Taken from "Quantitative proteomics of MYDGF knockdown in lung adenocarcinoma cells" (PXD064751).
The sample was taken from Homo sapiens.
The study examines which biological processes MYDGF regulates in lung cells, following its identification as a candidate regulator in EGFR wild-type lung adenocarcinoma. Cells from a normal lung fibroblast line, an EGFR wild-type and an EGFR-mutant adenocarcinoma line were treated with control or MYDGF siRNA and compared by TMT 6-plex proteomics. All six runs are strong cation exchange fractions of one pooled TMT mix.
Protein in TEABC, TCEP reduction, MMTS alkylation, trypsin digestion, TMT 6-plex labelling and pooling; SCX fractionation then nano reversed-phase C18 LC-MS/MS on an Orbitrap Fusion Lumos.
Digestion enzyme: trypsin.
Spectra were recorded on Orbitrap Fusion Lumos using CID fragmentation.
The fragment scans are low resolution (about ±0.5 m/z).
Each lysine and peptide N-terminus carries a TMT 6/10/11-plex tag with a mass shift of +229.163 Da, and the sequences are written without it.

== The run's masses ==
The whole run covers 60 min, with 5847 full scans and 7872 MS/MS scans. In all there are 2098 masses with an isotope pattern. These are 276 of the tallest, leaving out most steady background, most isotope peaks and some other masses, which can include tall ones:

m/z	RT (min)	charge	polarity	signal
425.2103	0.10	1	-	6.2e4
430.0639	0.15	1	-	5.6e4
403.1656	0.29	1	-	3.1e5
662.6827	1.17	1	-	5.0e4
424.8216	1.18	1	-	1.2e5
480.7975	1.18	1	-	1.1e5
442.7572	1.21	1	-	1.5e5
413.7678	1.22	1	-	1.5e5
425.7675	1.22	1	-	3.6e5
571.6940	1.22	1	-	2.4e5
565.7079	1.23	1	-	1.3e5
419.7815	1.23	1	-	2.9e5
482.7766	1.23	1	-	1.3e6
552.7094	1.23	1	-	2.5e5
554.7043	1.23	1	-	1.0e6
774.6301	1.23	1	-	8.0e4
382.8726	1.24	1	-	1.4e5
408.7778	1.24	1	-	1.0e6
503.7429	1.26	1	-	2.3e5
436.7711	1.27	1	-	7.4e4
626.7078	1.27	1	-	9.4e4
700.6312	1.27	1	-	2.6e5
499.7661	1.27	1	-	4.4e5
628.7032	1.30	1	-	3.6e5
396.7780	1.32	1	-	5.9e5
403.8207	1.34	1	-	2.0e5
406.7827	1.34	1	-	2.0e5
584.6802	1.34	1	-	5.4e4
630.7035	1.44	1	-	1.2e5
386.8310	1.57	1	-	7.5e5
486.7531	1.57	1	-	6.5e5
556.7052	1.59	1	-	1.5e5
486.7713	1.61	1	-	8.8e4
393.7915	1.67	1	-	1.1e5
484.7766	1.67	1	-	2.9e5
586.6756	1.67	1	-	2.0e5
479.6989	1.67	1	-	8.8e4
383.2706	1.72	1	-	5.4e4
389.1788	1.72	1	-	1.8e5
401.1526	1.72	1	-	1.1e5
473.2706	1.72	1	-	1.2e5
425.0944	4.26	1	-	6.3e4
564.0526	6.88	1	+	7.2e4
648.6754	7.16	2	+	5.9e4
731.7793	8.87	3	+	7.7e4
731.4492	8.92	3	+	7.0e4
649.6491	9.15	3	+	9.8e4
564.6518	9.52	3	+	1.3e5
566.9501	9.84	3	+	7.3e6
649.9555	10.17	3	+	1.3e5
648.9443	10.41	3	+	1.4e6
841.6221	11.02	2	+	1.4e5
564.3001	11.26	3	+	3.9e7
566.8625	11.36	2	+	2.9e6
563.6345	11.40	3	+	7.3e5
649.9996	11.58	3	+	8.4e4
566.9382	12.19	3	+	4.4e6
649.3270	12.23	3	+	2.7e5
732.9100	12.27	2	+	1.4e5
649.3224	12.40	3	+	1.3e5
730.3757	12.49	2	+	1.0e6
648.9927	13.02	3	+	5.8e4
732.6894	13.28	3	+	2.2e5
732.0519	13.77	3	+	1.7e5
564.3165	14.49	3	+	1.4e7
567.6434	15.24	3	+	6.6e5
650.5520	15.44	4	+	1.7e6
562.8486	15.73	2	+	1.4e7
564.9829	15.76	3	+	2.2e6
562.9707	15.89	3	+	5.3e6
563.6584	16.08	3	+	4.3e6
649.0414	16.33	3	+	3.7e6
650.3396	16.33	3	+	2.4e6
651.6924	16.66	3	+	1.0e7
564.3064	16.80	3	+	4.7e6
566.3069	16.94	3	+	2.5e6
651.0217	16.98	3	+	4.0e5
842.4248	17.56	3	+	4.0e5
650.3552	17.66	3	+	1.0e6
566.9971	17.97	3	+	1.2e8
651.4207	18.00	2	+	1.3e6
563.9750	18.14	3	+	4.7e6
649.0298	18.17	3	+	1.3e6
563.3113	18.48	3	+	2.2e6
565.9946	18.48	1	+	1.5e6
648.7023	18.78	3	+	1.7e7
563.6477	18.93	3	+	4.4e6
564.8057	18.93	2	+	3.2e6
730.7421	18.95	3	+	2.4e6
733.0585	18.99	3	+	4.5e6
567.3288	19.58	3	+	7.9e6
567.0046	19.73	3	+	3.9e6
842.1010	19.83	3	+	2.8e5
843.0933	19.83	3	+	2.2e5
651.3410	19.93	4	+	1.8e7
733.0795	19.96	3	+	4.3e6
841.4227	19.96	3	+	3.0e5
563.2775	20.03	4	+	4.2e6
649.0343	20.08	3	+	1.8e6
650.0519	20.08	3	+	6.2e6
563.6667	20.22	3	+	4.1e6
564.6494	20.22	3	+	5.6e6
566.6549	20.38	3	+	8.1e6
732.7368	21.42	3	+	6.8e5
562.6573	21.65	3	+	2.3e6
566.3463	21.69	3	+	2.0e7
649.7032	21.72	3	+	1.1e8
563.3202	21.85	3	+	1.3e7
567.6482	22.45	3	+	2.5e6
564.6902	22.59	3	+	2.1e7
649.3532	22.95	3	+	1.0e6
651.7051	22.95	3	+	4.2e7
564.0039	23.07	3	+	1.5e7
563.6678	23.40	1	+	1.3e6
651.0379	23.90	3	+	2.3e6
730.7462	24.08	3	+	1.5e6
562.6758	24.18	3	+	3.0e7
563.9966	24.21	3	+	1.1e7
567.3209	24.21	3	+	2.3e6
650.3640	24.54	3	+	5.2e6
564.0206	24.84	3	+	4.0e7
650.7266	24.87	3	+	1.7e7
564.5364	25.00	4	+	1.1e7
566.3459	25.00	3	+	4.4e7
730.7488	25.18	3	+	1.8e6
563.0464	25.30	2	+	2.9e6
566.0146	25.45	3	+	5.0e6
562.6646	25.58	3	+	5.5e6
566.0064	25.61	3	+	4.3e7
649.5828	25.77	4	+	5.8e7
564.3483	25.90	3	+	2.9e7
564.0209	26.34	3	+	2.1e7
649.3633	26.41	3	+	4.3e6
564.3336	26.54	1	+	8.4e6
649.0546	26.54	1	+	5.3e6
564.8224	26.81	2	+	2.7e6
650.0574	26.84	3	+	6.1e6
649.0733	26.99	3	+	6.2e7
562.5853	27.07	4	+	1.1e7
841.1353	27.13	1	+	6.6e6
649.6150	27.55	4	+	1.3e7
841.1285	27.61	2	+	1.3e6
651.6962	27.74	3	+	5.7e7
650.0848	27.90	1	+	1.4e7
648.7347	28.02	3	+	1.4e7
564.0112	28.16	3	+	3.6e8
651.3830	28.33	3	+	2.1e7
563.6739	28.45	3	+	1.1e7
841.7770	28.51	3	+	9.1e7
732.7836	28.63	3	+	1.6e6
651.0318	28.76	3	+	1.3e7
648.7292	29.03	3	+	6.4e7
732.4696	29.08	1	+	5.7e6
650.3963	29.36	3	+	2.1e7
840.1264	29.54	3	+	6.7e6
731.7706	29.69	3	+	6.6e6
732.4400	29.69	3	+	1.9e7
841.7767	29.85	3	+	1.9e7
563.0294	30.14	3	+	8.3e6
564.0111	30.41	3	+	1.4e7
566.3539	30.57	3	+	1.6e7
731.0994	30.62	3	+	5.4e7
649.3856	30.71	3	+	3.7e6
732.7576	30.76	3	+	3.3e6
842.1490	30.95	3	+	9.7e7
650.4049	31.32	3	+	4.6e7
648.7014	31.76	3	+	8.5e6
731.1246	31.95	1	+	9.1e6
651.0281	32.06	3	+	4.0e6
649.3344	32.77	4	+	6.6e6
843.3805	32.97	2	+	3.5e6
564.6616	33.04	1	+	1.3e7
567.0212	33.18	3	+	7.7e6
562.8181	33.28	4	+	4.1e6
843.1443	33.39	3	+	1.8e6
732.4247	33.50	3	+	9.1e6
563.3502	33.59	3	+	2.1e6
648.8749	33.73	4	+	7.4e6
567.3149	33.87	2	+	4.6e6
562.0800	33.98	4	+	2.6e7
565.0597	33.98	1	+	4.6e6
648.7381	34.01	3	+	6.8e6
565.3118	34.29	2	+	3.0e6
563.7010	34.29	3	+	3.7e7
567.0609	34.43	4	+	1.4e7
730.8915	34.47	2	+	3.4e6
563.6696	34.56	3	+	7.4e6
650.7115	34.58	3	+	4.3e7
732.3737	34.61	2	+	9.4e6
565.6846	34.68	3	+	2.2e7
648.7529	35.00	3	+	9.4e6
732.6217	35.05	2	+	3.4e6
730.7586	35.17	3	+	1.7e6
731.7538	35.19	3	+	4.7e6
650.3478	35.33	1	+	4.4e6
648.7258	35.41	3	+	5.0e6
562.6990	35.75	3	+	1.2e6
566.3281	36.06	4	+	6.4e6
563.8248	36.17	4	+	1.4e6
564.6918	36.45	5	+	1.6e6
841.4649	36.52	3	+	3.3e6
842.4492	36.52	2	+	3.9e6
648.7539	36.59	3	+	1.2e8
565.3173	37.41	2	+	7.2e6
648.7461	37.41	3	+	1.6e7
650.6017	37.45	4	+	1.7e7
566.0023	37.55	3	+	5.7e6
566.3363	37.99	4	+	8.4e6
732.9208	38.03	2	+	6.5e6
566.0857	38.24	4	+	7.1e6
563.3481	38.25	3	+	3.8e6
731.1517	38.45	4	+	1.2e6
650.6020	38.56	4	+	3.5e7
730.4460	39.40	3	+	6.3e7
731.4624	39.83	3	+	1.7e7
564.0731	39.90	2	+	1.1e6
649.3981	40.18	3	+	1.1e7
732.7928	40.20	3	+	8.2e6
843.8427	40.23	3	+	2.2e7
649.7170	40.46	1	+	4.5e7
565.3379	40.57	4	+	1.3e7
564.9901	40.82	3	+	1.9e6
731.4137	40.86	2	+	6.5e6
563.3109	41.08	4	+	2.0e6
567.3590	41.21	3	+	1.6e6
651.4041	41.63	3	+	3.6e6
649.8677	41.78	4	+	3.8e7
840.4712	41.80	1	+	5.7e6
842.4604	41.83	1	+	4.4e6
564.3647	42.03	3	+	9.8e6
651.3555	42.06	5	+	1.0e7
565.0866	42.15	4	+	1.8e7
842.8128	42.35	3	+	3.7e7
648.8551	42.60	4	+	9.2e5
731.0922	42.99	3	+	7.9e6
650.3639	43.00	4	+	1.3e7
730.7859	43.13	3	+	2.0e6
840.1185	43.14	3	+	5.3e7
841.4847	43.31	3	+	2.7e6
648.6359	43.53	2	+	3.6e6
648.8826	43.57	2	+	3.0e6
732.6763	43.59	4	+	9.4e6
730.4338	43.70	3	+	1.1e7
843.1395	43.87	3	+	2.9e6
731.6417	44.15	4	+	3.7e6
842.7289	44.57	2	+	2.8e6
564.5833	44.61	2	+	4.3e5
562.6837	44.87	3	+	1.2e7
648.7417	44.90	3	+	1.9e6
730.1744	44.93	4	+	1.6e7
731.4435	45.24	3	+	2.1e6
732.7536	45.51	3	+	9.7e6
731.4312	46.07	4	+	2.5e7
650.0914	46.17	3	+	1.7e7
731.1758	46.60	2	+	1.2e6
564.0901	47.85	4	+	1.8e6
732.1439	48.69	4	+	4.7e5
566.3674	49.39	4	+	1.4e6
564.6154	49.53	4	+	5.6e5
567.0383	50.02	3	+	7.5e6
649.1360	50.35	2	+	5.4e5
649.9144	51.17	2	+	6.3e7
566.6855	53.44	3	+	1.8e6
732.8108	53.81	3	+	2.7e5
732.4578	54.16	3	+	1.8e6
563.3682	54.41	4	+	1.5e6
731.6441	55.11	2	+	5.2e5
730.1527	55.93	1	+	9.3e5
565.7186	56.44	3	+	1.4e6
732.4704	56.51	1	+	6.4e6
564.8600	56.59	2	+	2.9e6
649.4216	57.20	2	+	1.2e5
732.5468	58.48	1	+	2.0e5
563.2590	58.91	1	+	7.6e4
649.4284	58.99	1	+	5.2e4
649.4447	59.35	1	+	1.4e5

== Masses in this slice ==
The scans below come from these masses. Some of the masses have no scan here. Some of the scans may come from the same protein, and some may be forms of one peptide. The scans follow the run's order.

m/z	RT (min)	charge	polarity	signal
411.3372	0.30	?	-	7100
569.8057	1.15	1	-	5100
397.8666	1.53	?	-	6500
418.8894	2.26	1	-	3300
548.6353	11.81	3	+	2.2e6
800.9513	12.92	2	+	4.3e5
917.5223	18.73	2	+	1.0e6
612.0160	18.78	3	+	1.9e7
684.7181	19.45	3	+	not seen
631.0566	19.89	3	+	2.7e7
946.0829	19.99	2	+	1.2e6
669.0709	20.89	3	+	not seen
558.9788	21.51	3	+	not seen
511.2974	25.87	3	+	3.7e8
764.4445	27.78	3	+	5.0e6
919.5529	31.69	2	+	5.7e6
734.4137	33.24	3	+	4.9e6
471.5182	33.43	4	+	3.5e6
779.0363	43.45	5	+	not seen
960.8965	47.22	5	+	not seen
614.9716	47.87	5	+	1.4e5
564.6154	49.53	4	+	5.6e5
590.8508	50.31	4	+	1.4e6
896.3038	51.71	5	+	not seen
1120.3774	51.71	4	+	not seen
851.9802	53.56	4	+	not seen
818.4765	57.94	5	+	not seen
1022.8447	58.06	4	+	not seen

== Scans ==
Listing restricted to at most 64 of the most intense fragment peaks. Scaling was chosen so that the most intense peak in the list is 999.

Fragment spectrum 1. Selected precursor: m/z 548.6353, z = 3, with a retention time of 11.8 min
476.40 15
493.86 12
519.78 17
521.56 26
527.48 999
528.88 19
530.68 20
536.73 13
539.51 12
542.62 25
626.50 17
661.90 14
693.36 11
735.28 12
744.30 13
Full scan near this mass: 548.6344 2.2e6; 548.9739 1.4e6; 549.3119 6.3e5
Best candidate: RAPGPATASAAAAM[Oxidation]R
Probability: 90%
Source protein: Kinesin-like protein KIF7 (KIF7, Q2M1P5)
Fragment matches:
ion	m/z
prec-H2O³⁺	542.62

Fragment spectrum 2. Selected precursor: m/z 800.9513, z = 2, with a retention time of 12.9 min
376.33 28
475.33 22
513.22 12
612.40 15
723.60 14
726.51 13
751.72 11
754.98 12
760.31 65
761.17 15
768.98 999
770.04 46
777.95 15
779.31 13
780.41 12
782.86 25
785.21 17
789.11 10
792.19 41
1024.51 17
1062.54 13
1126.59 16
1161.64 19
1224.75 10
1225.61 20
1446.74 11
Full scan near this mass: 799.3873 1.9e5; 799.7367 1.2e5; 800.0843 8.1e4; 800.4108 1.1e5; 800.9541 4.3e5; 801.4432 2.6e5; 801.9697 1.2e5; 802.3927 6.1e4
Best candidate: M[Oxidation]AEAVQNHVK
Probability: 90%
Source protein: Thioredoxin reductase 2, mitochondrial (TXNRD2, Q9NNW7)
Fragment matches:
ion	m/z
prec-H2O²⁺	792.19
y1	376.33
y2	475.33
b9	1225.61
b8	1126.59
y3	612.40

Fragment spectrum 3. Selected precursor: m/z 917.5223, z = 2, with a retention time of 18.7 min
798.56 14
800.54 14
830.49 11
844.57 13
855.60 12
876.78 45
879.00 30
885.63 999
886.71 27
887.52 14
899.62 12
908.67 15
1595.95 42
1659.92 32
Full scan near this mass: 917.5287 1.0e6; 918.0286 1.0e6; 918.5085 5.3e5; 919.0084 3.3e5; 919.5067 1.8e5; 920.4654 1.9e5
Best candidate: QKEM[Oxidation]LQAQLDR
Probability: 60%
Source protein: Stalled ribosome sensor GCN1 (GCN1, Q92616), if the peptide is right
Fragment matches:
ion	m/z
b10	1659.92
b3	844.57

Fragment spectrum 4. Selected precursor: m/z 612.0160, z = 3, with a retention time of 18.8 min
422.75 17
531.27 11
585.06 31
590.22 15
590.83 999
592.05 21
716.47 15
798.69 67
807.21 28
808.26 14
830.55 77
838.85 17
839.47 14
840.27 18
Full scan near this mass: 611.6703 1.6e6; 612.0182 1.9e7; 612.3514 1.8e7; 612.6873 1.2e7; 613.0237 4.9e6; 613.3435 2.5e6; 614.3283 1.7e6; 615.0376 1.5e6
Best candidate: QKEM[Oxidation]LQAQLDR
Probability: 90%
Source protein: Stalled ribosome sensor GCN1 (GCN1, Q92616)
Fragment matches:
ion	m/z
b10²⁺	830.55

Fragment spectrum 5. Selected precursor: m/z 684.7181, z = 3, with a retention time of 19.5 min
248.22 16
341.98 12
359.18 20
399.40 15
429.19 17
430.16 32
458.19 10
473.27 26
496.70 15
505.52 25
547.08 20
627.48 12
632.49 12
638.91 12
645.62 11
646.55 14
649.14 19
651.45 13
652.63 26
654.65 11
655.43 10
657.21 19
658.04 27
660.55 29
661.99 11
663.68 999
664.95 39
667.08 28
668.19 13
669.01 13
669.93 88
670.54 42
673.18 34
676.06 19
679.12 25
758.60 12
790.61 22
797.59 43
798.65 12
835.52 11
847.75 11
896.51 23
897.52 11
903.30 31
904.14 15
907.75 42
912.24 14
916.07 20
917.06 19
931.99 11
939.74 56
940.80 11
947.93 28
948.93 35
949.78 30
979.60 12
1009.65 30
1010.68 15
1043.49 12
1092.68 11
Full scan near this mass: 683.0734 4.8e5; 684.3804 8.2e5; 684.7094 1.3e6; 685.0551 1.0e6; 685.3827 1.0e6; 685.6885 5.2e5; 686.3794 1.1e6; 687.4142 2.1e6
Best candidate: ENPNLVM[Oxidation]PPKPADR
Probability: 90%
Source protein: Isoform 3 of Protein flightless-1 homolog (FLII, Q13045-3) (or a close relative)
Fragment matches:
ion	m/z
b13²⁺	939.74
y7	1009.65
b2	473.27
y7²⁺	505.52
b6	896.51
y12²⁺	790.61
b1	359.18
y7 13C	1010.68
b6 13C	897.52

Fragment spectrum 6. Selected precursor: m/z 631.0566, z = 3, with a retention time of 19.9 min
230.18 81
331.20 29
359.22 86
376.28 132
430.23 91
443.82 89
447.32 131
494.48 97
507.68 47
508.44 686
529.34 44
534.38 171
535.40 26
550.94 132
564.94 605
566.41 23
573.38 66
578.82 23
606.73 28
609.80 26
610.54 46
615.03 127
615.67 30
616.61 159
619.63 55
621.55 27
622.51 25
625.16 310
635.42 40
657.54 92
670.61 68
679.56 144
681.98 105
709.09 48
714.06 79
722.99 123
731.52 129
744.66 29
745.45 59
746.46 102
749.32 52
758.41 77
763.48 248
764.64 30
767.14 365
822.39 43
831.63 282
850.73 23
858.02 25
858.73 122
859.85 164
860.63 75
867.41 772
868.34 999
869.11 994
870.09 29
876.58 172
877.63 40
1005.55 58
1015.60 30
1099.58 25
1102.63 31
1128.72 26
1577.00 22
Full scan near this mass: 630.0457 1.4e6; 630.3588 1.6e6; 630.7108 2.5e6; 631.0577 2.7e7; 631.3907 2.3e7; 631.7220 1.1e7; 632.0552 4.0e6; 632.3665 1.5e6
Best candidate: EAVKEIQTSAK
Probability: 99%
Source protein: Cytoskeleton-associated protein 4 (CKAP4, Q07065)
Fragment matches:
ion	m/z
b5²⁺	508.44
b6²⁺	564.94
y10²⁺	767.14
prec-H2O³⁺	625.16
y5	763.48
y6	876.58
y3	534.38
b8²⁺	679.56
y1	376.28
y2	447.32
y9²⁺	731.52
y8²⁺	681.98
y5-NH3	746.46
y7-H2O²⁺	494.48
b2	430.23
b4²⁺	443.82
b1	359.22
b9-H2O²⁺	714.06
b8-H2O²⁺	670.61
y5-H2O	745.45
y7	1005.55
b3	529.34
y6 13C	877.63
y4	635.42
b5	1015.60
y5 13C	764.64
a1	331.20
b6	1128.72
y3 13C	535.40

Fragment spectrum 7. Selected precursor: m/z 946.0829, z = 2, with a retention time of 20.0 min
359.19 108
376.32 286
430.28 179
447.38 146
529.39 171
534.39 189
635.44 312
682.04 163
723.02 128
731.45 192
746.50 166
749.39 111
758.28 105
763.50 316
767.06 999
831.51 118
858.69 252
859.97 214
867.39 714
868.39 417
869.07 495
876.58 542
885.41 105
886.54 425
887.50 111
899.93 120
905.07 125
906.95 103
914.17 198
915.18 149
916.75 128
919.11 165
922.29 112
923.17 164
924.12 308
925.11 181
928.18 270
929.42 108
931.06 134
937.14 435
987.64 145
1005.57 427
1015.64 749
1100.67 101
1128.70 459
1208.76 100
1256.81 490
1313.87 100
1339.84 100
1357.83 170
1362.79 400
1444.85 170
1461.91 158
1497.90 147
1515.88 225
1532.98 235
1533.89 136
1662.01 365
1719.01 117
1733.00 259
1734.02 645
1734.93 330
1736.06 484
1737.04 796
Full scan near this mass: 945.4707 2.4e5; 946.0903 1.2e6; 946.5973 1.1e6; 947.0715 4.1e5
The same neutral mass as scan 6, at another charge and at about the same time. Recurring here: that scan's y3, y4, y5, y6, y7, y8²⁺, y9²⁺ and y10²⁺.
Best candidate: EAVKEIQTSAK
Probability: 99%
Source protein: Cytoskeleton-associated protein 4 (CKAP4, Q07065)
Fragment matches:
ion	m/z
y10²⁺	767.06
b5	1015.64
y6	876.58
b7	1256.81
b6	1128.70
prec-H2O²⁺	937.14
y7	1005.57
b4	886.54
y8	1362.79
y5	763.50
y4	635.44
y1	376.32
a4	858.69
y10	1532.98
b10	1515.88
y9²⁺	731.45
y3	534.39
b2	430.28
b3	529.39
b8	1357.83
b9	1444.85
y5-NH3	746.50
y8²⁺	682.04
y9	1461.91
b10-H2O	1497.90
y2	447.38
y7-H2O or a5	987.64
y10 13C	1533.89
b4 13C	887.50
b1	359.19
b8-H2O	1339.84

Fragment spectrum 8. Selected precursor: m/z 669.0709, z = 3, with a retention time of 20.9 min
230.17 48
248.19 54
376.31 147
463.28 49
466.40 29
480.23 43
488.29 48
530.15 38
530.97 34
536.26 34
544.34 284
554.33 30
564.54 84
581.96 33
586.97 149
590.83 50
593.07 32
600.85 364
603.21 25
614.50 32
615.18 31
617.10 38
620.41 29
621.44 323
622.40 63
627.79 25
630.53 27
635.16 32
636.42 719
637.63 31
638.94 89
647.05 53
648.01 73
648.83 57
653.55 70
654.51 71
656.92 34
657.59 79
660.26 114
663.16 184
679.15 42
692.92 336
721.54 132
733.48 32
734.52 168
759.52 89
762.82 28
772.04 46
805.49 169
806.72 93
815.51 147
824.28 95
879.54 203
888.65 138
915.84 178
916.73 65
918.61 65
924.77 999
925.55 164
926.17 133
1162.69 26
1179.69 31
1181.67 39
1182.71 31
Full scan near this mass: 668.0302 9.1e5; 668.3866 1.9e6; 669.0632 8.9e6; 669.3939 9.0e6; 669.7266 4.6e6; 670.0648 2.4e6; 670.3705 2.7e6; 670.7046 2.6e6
Best candidate: EENKQIALGTSK
Probability: 99%
Source protein: DNA topoisomerase 1 (TOP1, P11387)
Fragment matches:
ion	m/z
b7²⁺	636.42
b6²⁺	600.85
b8²⁺	692.92
y4	621.44
b5²⁺	544.34
prec-H2O³⁺	663.16
y6	805.49
y5	734.52
y1	376.31
b9²⁺	721.54
y11²⁺	824.28
y10²⁺	759.52
y3	564.54
y7	918.61
y4 13C	622.40
y2	463.28
b2	488.29
b10²⁺	772.04

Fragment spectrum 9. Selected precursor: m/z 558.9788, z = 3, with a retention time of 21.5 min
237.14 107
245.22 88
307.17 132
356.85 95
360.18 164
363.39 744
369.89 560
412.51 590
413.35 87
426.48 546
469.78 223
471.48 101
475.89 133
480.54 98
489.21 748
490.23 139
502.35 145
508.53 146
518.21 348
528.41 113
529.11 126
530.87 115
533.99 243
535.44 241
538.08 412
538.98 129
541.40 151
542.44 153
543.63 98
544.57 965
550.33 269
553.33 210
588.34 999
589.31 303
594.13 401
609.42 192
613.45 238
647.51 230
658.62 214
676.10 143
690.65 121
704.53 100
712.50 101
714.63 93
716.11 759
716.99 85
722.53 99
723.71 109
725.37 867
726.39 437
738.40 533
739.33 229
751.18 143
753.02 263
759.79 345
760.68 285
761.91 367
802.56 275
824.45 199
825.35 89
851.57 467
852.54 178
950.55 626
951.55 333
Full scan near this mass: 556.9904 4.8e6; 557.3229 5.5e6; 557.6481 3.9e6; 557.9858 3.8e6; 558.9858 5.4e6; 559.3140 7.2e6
Best candidate: HLEEIVHVEQGR
Probability: 99%
Source protein: AMP deaminase 2 (AMPD2, Q01433)
Fragment matches:
ion	m/z
y5	588.34
b7²⁺	544.57
y6	725.37
y4	489.21
y6²⁺	363.39
b6	950.55
y7²⁺	412.51
b4²⁺	369.89
b5²⁺	426.48
b4	738.40
b5	851.57
y6 13C	726.39
b8²⁺	594.13
b6 13C	951.55
y5 13C	589.31
y9²⁺	533.99
b7-H2O²⁺	535.44
b4 13C	739.33
b9²⁺	658.62
y7	824.45
b3	609.42
b5 13C	852.54
y3	360.18
b11²⁺	751.18
y4 13C	490.23
b6²⁺	475.89
b10²⁺	722.53
y7 13C	825.35
y4²⁺	245.22

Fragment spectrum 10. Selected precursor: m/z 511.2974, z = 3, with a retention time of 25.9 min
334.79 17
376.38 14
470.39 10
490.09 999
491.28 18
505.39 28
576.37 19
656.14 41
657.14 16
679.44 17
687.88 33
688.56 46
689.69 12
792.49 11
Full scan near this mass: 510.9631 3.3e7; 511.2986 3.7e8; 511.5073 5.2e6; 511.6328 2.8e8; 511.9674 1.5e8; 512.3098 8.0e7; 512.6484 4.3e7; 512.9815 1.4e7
Best candidate: FRYLM[Oxidation]AEK
Probability: 85%
Source protein: L-lactate dehydrogenase B chain (LDHB, P07195)
Fragment matches: -

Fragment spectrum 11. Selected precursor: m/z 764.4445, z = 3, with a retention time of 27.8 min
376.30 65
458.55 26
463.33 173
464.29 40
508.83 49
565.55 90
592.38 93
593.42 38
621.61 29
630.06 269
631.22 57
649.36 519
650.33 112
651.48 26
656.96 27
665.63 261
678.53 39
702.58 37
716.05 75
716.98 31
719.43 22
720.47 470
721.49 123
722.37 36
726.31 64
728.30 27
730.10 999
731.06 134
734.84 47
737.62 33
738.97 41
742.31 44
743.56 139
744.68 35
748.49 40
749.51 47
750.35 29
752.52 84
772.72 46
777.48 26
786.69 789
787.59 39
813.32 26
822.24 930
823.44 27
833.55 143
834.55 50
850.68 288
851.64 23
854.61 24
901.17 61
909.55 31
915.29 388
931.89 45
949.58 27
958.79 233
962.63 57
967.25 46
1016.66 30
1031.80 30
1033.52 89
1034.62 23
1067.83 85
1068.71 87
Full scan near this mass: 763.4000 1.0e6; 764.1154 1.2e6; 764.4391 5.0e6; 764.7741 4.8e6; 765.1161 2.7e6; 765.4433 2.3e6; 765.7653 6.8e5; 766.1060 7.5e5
Best candidate: EKQATLEAEIAGESK
Probability: 99%
Source protein: Valine--tRNA ligase, mitochondrial (VARS2, Q5ST30)
Fragment matches:
ion	m/z
b9²⁺	730.10
b11²⁺	822.24
b10²⁺	786.69
y4	649.36
y5	720.47
b13²⁺	915.29
b12²⁺	850.68
b7²⁺	630.06
b8²⁺	665.63
b14²⁺	958.79
y2	463.33
y6	833.55
y5 13C	721.49
y4 13C	650.33
y3	592.38
b6²⁺	565.55
y8	1033.52
y1	376.30
y7	962.63
y6 13C	834.55
y14²⁺	967.25
y2 13C	464.29
y3 13C	593.42
b5	1016.66
y8 13C	1034.62

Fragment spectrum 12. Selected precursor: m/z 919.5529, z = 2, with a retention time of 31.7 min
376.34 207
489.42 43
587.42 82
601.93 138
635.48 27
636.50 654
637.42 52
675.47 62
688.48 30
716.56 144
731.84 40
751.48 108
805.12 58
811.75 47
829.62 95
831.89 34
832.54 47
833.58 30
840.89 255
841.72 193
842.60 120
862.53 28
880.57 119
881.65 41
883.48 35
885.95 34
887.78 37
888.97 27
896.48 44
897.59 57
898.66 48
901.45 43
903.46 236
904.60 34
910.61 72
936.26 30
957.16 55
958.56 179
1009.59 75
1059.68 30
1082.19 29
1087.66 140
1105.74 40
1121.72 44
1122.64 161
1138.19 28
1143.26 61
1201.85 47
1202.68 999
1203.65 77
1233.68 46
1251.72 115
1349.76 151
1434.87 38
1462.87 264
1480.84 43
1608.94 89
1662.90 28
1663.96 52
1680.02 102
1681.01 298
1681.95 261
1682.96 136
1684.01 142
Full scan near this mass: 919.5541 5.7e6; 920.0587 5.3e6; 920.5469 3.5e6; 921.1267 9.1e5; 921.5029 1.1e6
Best candidate: KELEEDFIK
Probability: 99%
Source protein: Coactosin-like protein (COTL1, Q14019)
Fragment matches:
ion	m/z
b6	1202.68
y3	636.50
b8	1462.87
y1	376.34
b4	958.56
y7	1122.64
b7	1349.76
b2	716.56
b5	1087.66
b6²⁺	601.93
y5	880.57
y8	1251.72
y4	751.48
b3	829.62
b1	587.42
b6 13C	1203.65
y6	1009.59
prec-H2O²⁺	910.61
y3 13C	637.42
y8-H2O	1233.68
y2	489.42
y5 13C	881.65
a8	1434.87
a5	1059.68
a2	688.48
y5-H2O	862.53

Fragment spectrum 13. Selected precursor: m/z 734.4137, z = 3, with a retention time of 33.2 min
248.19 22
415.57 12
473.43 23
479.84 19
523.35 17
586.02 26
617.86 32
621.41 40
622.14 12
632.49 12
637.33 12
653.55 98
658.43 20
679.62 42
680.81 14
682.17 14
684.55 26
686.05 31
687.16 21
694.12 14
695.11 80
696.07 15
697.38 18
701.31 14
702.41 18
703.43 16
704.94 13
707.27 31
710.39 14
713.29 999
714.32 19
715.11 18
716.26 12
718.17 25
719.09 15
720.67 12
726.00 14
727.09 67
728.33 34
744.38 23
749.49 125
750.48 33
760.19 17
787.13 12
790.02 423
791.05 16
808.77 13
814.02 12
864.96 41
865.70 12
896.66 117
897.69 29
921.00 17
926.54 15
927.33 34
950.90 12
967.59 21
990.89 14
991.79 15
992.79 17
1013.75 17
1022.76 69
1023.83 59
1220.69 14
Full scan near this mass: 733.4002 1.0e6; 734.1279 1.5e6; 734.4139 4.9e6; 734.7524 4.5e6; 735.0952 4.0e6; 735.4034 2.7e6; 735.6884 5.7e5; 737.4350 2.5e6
Best candidate: IKEEM[Oxidation]EAFPEKF
Probability: 95%
Source protein: Proteasome assembly chaperone 4 (PSMG4, Q5JS54)
Fragment matches:
ion	m/z
y4	749.49
y5	896.66
b7²⁺	653.55
b8²⁺	727.09
y4 13C	750.48
b6²⁺	617.86
y5 13C	897.69
y6	967.59

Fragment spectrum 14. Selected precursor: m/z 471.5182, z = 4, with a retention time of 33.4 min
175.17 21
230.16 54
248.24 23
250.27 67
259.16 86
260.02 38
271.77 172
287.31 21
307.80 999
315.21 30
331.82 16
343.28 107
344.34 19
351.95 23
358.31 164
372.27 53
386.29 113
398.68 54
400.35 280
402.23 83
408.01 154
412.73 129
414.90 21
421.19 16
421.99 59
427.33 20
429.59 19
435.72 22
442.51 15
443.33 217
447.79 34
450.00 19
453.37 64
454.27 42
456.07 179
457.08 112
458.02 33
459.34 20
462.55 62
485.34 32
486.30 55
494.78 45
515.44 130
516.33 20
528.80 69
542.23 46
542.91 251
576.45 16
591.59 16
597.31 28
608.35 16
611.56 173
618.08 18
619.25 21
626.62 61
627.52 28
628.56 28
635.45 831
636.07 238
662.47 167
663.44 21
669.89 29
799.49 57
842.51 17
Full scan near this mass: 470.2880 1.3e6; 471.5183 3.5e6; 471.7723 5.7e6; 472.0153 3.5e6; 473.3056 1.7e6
Best candidate: IRN[Deamidated]GENGIHFLLNR
Probability: 98%
Source protein: G-rich sequence factor 1 (GRSF1, Q12849)
Fragment matches:
ion	m/z
b3²⁺	307.80
y11²⁺	635.45
y6²⁺	400.35
b9²⁺	611.56
y5	662.47
b9³⁺	408.01
y4	515.44
b1	343.28
y3	402.23
y6	799.49
b7²⁺	486.30
y8²⁺	485.34
a1	315.21
y1	175.17
y5 13C	663.44
y4 13C	516.33

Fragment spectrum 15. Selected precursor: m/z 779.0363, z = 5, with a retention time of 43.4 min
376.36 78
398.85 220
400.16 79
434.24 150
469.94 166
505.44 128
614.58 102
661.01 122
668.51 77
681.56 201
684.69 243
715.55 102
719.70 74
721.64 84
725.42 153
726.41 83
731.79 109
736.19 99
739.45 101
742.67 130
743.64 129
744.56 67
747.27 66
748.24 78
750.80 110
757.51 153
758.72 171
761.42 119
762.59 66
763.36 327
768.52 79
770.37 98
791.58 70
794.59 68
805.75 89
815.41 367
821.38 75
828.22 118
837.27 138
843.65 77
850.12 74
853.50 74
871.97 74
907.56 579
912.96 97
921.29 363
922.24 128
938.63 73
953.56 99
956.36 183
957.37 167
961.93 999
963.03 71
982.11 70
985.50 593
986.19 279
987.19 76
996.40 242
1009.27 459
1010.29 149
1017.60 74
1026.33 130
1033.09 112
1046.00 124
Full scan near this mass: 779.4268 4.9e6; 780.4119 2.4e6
Best candidate: no peptide assigned

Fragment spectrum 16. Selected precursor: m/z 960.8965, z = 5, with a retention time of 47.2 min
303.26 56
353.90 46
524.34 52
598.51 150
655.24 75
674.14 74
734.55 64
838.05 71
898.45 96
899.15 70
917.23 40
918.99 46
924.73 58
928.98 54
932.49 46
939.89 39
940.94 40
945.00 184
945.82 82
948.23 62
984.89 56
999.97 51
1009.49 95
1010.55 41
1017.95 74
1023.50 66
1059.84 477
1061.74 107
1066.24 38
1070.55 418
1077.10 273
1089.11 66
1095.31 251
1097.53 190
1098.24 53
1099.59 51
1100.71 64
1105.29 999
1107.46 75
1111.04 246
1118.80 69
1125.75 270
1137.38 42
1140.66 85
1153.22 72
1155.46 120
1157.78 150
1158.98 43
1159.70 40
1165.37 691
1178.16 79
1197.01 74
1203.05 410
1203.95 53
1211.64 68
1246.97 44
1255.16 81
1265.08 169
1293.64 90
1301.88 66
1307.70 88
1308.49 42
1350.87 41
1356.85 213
Best candidate: not identified

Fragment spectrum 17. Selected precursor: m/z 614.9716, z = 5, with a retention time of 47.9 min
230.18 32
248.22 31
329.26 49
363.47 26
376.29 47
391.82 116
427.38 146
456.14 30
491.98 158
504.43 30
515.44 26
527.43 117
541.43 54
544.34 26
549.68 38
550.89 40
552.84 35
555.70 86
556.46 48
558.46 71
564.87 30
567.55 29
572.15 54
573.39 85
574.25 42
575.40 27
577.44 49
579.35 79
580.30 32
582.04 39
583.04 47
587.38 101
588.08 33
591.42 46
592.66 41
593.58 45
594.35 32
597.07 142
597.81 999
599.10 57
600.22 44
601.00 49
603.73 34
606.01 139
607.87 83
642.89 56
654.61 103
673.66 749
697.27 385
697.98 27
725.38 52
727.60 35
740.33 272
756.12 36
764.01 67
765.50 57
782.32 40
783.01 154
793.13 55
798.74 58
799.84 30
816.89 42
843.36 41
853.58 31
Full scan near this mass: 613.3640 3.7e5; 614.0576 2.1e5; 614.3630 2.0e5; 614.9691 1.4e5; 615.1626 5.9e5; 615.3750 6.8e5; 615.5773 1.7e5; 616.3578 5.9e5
Best candidate: VPADLGAEAGLQQLLGALRELPRPK
Probability: 99%
Source protein: Sepiapterin reductase (SPR, P35270)
Fragment matches:
ion	m/z
y16³⁺	673.66
y17³⁺	697.27
b8²⁺	491.98
y20³⁺	783.01
b7²⁺	427.38
b9²⁺	527.43
b6²⁺	391.82
y15³⁺	654.61
b5	725.38
b1	329.26
y1	376.29
b6	782.32

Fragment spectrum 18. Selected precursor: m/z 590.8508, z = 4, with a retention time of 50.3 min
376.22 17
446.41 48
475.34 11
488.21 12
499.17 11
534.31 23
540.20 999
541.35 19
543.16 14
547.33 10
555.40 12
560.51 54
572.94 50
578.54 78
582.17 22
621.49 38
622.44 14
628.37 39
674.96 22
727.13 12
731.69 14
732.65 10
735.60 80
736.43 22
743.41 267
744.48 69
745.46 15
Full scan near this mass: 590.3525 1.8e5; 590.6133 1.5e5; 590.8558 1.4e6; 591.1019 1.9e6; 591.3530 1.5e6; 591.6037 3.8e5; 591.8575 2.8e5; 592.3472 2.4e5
Best candidate: GLLDDLRNDLDRLFVK
Probability: 99%
Source protein: Cytoskeleton-associated protein 4 (CKAP4, Q07065)
Fragment matches:
ion	m/z
y11³⁺	540.20
b5	743.41
b11²⁺ or y4	735.60
b5 13C	744.48
y7²⁺	560.51
y5²⁺	446.41
b4	628.37
b9²⁺	621.49
y9²⁺	674.96

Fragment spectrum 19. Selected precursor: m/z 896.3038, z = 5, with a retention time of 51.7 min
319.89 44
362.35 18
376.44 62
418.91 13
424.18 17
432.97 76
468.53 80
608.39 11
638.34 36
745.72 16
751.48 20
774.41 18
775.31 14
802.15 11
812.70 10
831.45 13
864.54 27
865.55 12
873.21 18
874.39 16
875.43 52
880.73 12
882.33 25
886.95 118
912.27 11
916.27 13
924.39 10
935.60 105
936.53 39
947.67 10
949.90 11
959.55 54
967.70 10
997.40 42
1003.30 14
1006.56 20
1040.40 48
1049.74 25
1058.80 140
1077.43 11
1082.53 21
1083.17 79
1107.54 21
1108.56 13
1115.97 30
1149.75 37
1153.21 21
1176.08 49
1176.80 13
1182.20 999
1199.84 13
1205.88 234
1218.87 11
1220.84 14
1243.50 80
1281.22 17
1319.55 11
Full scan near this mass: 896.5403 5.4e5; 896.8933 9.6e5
Best candidate: GHVDILAPTVQELAALEKEAQTSFLHLGYLPNQLFR
Probability: 99%
Source protein: ATP-dependent RNA helicase DDX1 (DDX1, Q92499)
Fragment matches:
ion	m/z
y18-H2O²⁺	1058.80
b7	935.60
y31³⁺	1243.50
b7²⁺	468.53
b6²⁺	432.97
b5²⁺	376.44
b4²⁺	319.89
b7 13C	936.53
b4	638.34
b6	864.54
y9	1107.54
b5	751.48
y9 13C	1108.56
b6 13C	865.55

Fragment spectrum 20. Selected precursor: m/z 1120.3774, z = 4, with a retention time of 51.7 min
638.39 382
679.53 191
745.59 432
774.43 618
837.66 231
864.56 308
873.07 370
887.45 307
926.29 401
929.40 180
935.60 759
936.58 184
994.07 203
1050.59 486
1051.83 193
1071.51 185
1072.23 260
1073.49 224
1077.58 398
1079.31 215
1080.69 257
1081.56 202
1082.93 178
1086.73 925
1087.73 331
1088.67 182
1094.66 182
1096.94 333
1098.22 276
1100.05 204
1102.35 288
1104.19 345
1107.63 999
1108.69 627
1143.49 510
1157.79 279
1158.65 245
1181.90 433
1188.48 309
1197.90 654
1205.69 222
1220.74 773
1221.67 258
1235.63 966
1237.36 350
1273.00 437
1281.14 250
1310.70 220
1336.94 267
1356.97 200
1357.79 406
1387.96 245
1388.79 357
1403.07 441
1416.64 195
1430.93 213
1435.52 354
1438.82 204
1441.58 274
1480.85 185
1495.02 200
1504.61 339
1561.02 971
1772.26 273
Best candidate: GHVDILAPTVQELAALEKEAQTSFLHLGYLPNQLFR with an M+1 precursor
Probability: 99%
Source protein: ATP-dependent RNA helicase DDX1 (DDX1, Q92499)
Fragment matches:
ion	m/z
y9	1107.63
b25²⁺	1561.02
b30³⁺	1235.63
b26³⁺	1086.73
y10	1220.74
b7	935.60
b29³⁺	1197.90
y9 13C	1108.69
y6	774.43
y8	1050.59
y22²⁺	1403.07
b20²⁺	1273.00
y29³⁺	1181.90
b12²⁺	745.59
y11	1357.79
b4	638.39
b15²⁺	873.07
b35³⁺	1435.52
b19²⁺	1237.36
b24²⁺	1504.61
b6	864.56
y7	887.45
y29²⁺	1772.26
b21²⁺	1336.94
y10 13C	1221.67
y32³⁺	1281.14
b14²⁺	837.66
y30³⁺	1205.69
y20²⁺	1310.70
b23²⁺	1430.93
b17²⁺	994.07
y24²⁺	1495.02
y11²⁺	679.53
b7 13C	936.58
y26³⁺	1082.93

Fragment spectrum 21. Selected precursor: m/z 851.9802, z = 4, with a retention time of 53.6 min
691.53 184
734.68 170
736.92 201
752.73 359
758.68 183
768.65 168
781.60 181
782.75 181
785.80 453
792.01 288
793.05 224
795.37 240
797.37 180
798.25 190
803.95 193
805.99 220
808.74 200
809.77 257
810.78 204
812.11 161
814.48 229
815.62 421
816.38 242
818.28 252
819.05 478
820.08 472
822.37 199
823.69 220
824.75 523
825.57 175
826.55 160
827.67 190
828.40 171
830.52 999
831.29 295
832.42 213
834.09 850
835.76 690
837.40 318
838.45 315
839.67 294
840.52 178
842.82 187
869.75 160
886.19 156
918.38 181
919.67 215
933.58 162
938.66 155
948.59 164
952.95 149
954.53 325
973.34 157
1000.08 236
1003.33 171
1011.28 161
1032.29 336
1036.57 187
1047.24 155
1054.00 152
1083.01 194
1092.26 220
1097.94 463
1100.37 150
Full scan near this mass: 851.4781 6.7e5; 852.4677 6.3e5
Best candidate: not identified

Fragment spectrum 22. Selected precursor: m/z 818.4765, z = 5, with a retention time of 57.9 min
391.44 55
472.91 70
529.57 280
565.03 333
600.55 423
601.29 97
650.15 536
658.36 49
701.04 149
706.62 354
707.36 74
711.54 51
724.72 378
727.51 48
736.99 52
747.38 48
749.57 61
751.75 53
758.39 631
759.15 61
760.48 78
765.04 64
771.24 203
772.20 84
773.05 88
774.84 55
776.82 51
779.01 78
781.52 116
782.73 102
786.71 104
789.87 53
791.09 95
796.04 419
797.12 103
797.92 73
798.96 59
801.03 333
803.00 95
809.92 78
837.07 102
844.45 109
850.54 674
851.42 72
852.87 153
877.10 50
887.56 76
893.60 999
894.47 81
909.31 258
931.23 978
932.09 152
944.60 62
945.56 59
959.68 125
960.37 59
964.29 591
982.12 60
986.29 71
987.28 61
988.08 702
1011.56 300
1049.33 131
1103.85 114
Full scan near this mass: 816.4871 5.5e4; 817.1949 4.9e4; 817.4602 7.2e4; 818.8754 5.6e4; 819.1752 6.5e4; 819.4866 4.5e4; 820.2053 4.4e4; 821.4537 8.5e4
Best candidate: VGAGAPVYLAAVLEYLTAEILELAGNAARDNKK
Probability: 90%
Source protein: Histone H2A type 1-B/E (H2AC4, P04908) (or a close relative)
Fragment matches:
ion	m/z
y20³⁺	893.60
y21³⁺	931.23
y19³⁺	850.54
y17³⁺	758.39
y22³⁺	964.29
y18³⁺	796.04
y16³⁺	724.72
y24³⁺	1011.56
b16²⁺	909.31
y25³⁺	1049.33
b17²⁺	959.68
b7	781.52

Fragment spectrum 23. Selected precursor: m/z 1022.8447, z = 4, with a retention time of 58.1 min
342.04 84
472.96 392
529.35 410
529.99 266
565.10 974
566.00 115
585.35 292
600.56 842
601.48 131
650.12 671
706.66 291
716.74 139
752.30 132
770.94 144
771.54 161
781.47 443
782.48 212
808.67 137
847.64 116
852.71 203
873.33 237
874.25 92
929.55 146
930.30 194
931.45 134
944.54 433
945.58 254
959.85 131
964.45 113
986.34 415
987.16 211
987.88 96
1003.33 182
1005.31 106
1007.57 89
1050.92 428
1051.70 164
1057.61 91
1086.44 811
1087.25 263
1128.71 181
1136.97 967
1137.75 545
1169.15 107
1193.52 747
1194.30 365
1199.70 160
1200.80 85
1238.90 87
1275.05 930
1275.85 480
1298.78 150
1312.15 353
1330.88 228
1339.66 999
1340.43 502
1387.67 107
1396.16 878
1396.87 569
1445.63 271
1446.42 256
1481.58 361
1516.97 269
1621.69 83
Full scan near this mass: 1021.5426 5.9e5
Best candidate: VGAGAPVYLAAVLEYLTAEILELAGNAARDNKK
Probability: 99%
Source protein: Histone H2A type 1-B/E (H2AC4, P04908) (or a close relative)
Fragment matches:
ion	m/z
y20²⁺	1339.66
y17²⁺	1136.97
y19²⁺	1275.05
y21²⁺	1396.16
y16²⁺	1086.44
y18²⁺	1193.52
b12²⁺	650.12
b7	781.47
b8	944.54
b19-H2O²⁺ or y15²⁺	1050.92
b18-H2O²⁺ or y14²⁺	986.34
b5	585.35
b13²⁺	706.66
y22²⁺	1445.63
b8 13C	945.58
y12²⁺	873.33
b7 13C	782.48
b15²⁺	852.71
b10	1128.71
b11	1199.70
b12	1298.78
y13²⁺	929.55
y11²⁺	808.67
b17²⁺	959.85
y3	847.64
y23³⁺	987.88
b9	1057.61
b11 13C	1200.80
b30²⁺	1621.69

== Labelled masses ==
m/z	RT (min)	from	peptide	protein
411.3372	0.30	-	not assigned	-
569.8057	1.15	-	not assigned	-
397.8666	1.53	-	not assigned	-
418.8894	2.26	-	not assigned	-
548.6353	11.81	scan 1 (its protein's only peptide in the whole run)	RAPGPATASAAAAM[Oxidation]R	KIF7 (rests on one peptide)
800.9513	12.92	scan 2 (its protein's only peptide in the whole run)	M[Oxidation]AEAVQNHVK	TXNRD2 (rests on one peptide)
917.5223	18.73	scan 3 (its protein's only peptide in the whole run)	QKEM[Oxidation]LQAQLDR (uncertain)	GCN1, if the peptide is right (rests on one peptide)
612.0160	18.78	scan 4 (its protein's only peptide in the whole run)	QKEM[Oxidation]LQAQLDR	GCN1 (rests on one peptide)
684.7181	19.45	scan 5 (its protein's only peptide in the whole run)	ENPNLVM[Oxidation]PPKPADR	FLII (or a close relative) (rests on one peptide)
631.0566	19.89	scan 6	EAVKEIQTSAK	CKAP4
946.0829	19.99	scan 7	EAVKEIQTSAK	CKAP4
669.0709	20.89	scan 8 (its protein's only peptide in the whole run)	EENKQIALGTSK	TOP1 (rests on one peptide)
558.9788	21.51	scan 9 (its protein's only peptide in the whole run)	HLEEIVHVEQGR	AMPD2 (rests on one peptide)
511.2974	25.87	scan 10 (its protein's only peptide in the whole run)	FRYLM[Oxidation]AEK	LDHB (rests on one peptide)
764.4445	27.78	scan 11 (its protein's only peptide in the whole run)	EKQATLEAEIAGESK	VARS2 (rests on one peptide)
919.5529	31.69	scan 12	KELEEDFIK	COTL1
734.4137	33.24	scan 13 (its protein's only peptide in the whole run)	IKEEM[Oxidation]EAFPEKF	PSMG4 (rests on one peptide)
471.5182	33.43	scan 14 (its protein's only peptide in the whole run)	IRN[Deamidated]GENGIHFLLNR	GRSF1 (rests on one peptide)
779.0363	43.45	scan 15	not assigned	-
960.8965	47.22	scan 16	not assigned	-
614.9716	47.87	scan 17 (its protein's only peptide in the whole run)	VPADLGAEAGLQQLLGALRELPRPK	SPR (rests on one peptide)
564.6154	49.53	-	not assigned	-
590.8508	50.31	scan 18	GLLDDLRNDLDRLFVK	CKAP4
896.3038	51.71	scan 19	GHVDILAPTVQELAALEKEAQTSFLHLGYLPNQLFR	DDX1
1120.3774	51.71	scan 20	GHVDILAPTVQELAALEKEAQTSFLHLGYLPNQLFR with an M+1 precursor	DDX1
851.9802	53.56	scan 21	not assigned	-
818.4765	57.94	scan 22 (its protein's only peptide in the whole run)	VGAGAPVYLAAVLEYLTAEILELAGNAARDNKK	H2AC4 (or a close relative) (rests on one peptide)
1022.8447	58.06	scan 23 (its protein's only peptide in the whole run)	VGAGAPVYLAAVLEYLTAEILELAGNAARDNKK	H2AC4 (or a close relative) (rests on one peptide)

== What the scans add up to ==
- Scans 6, 7 and 18: 2 peptides of Cytoskeleton-associated protein 4 (CKAP4, Q07065). These scans cover residues 291-301 and 579-594 of its 602 residues.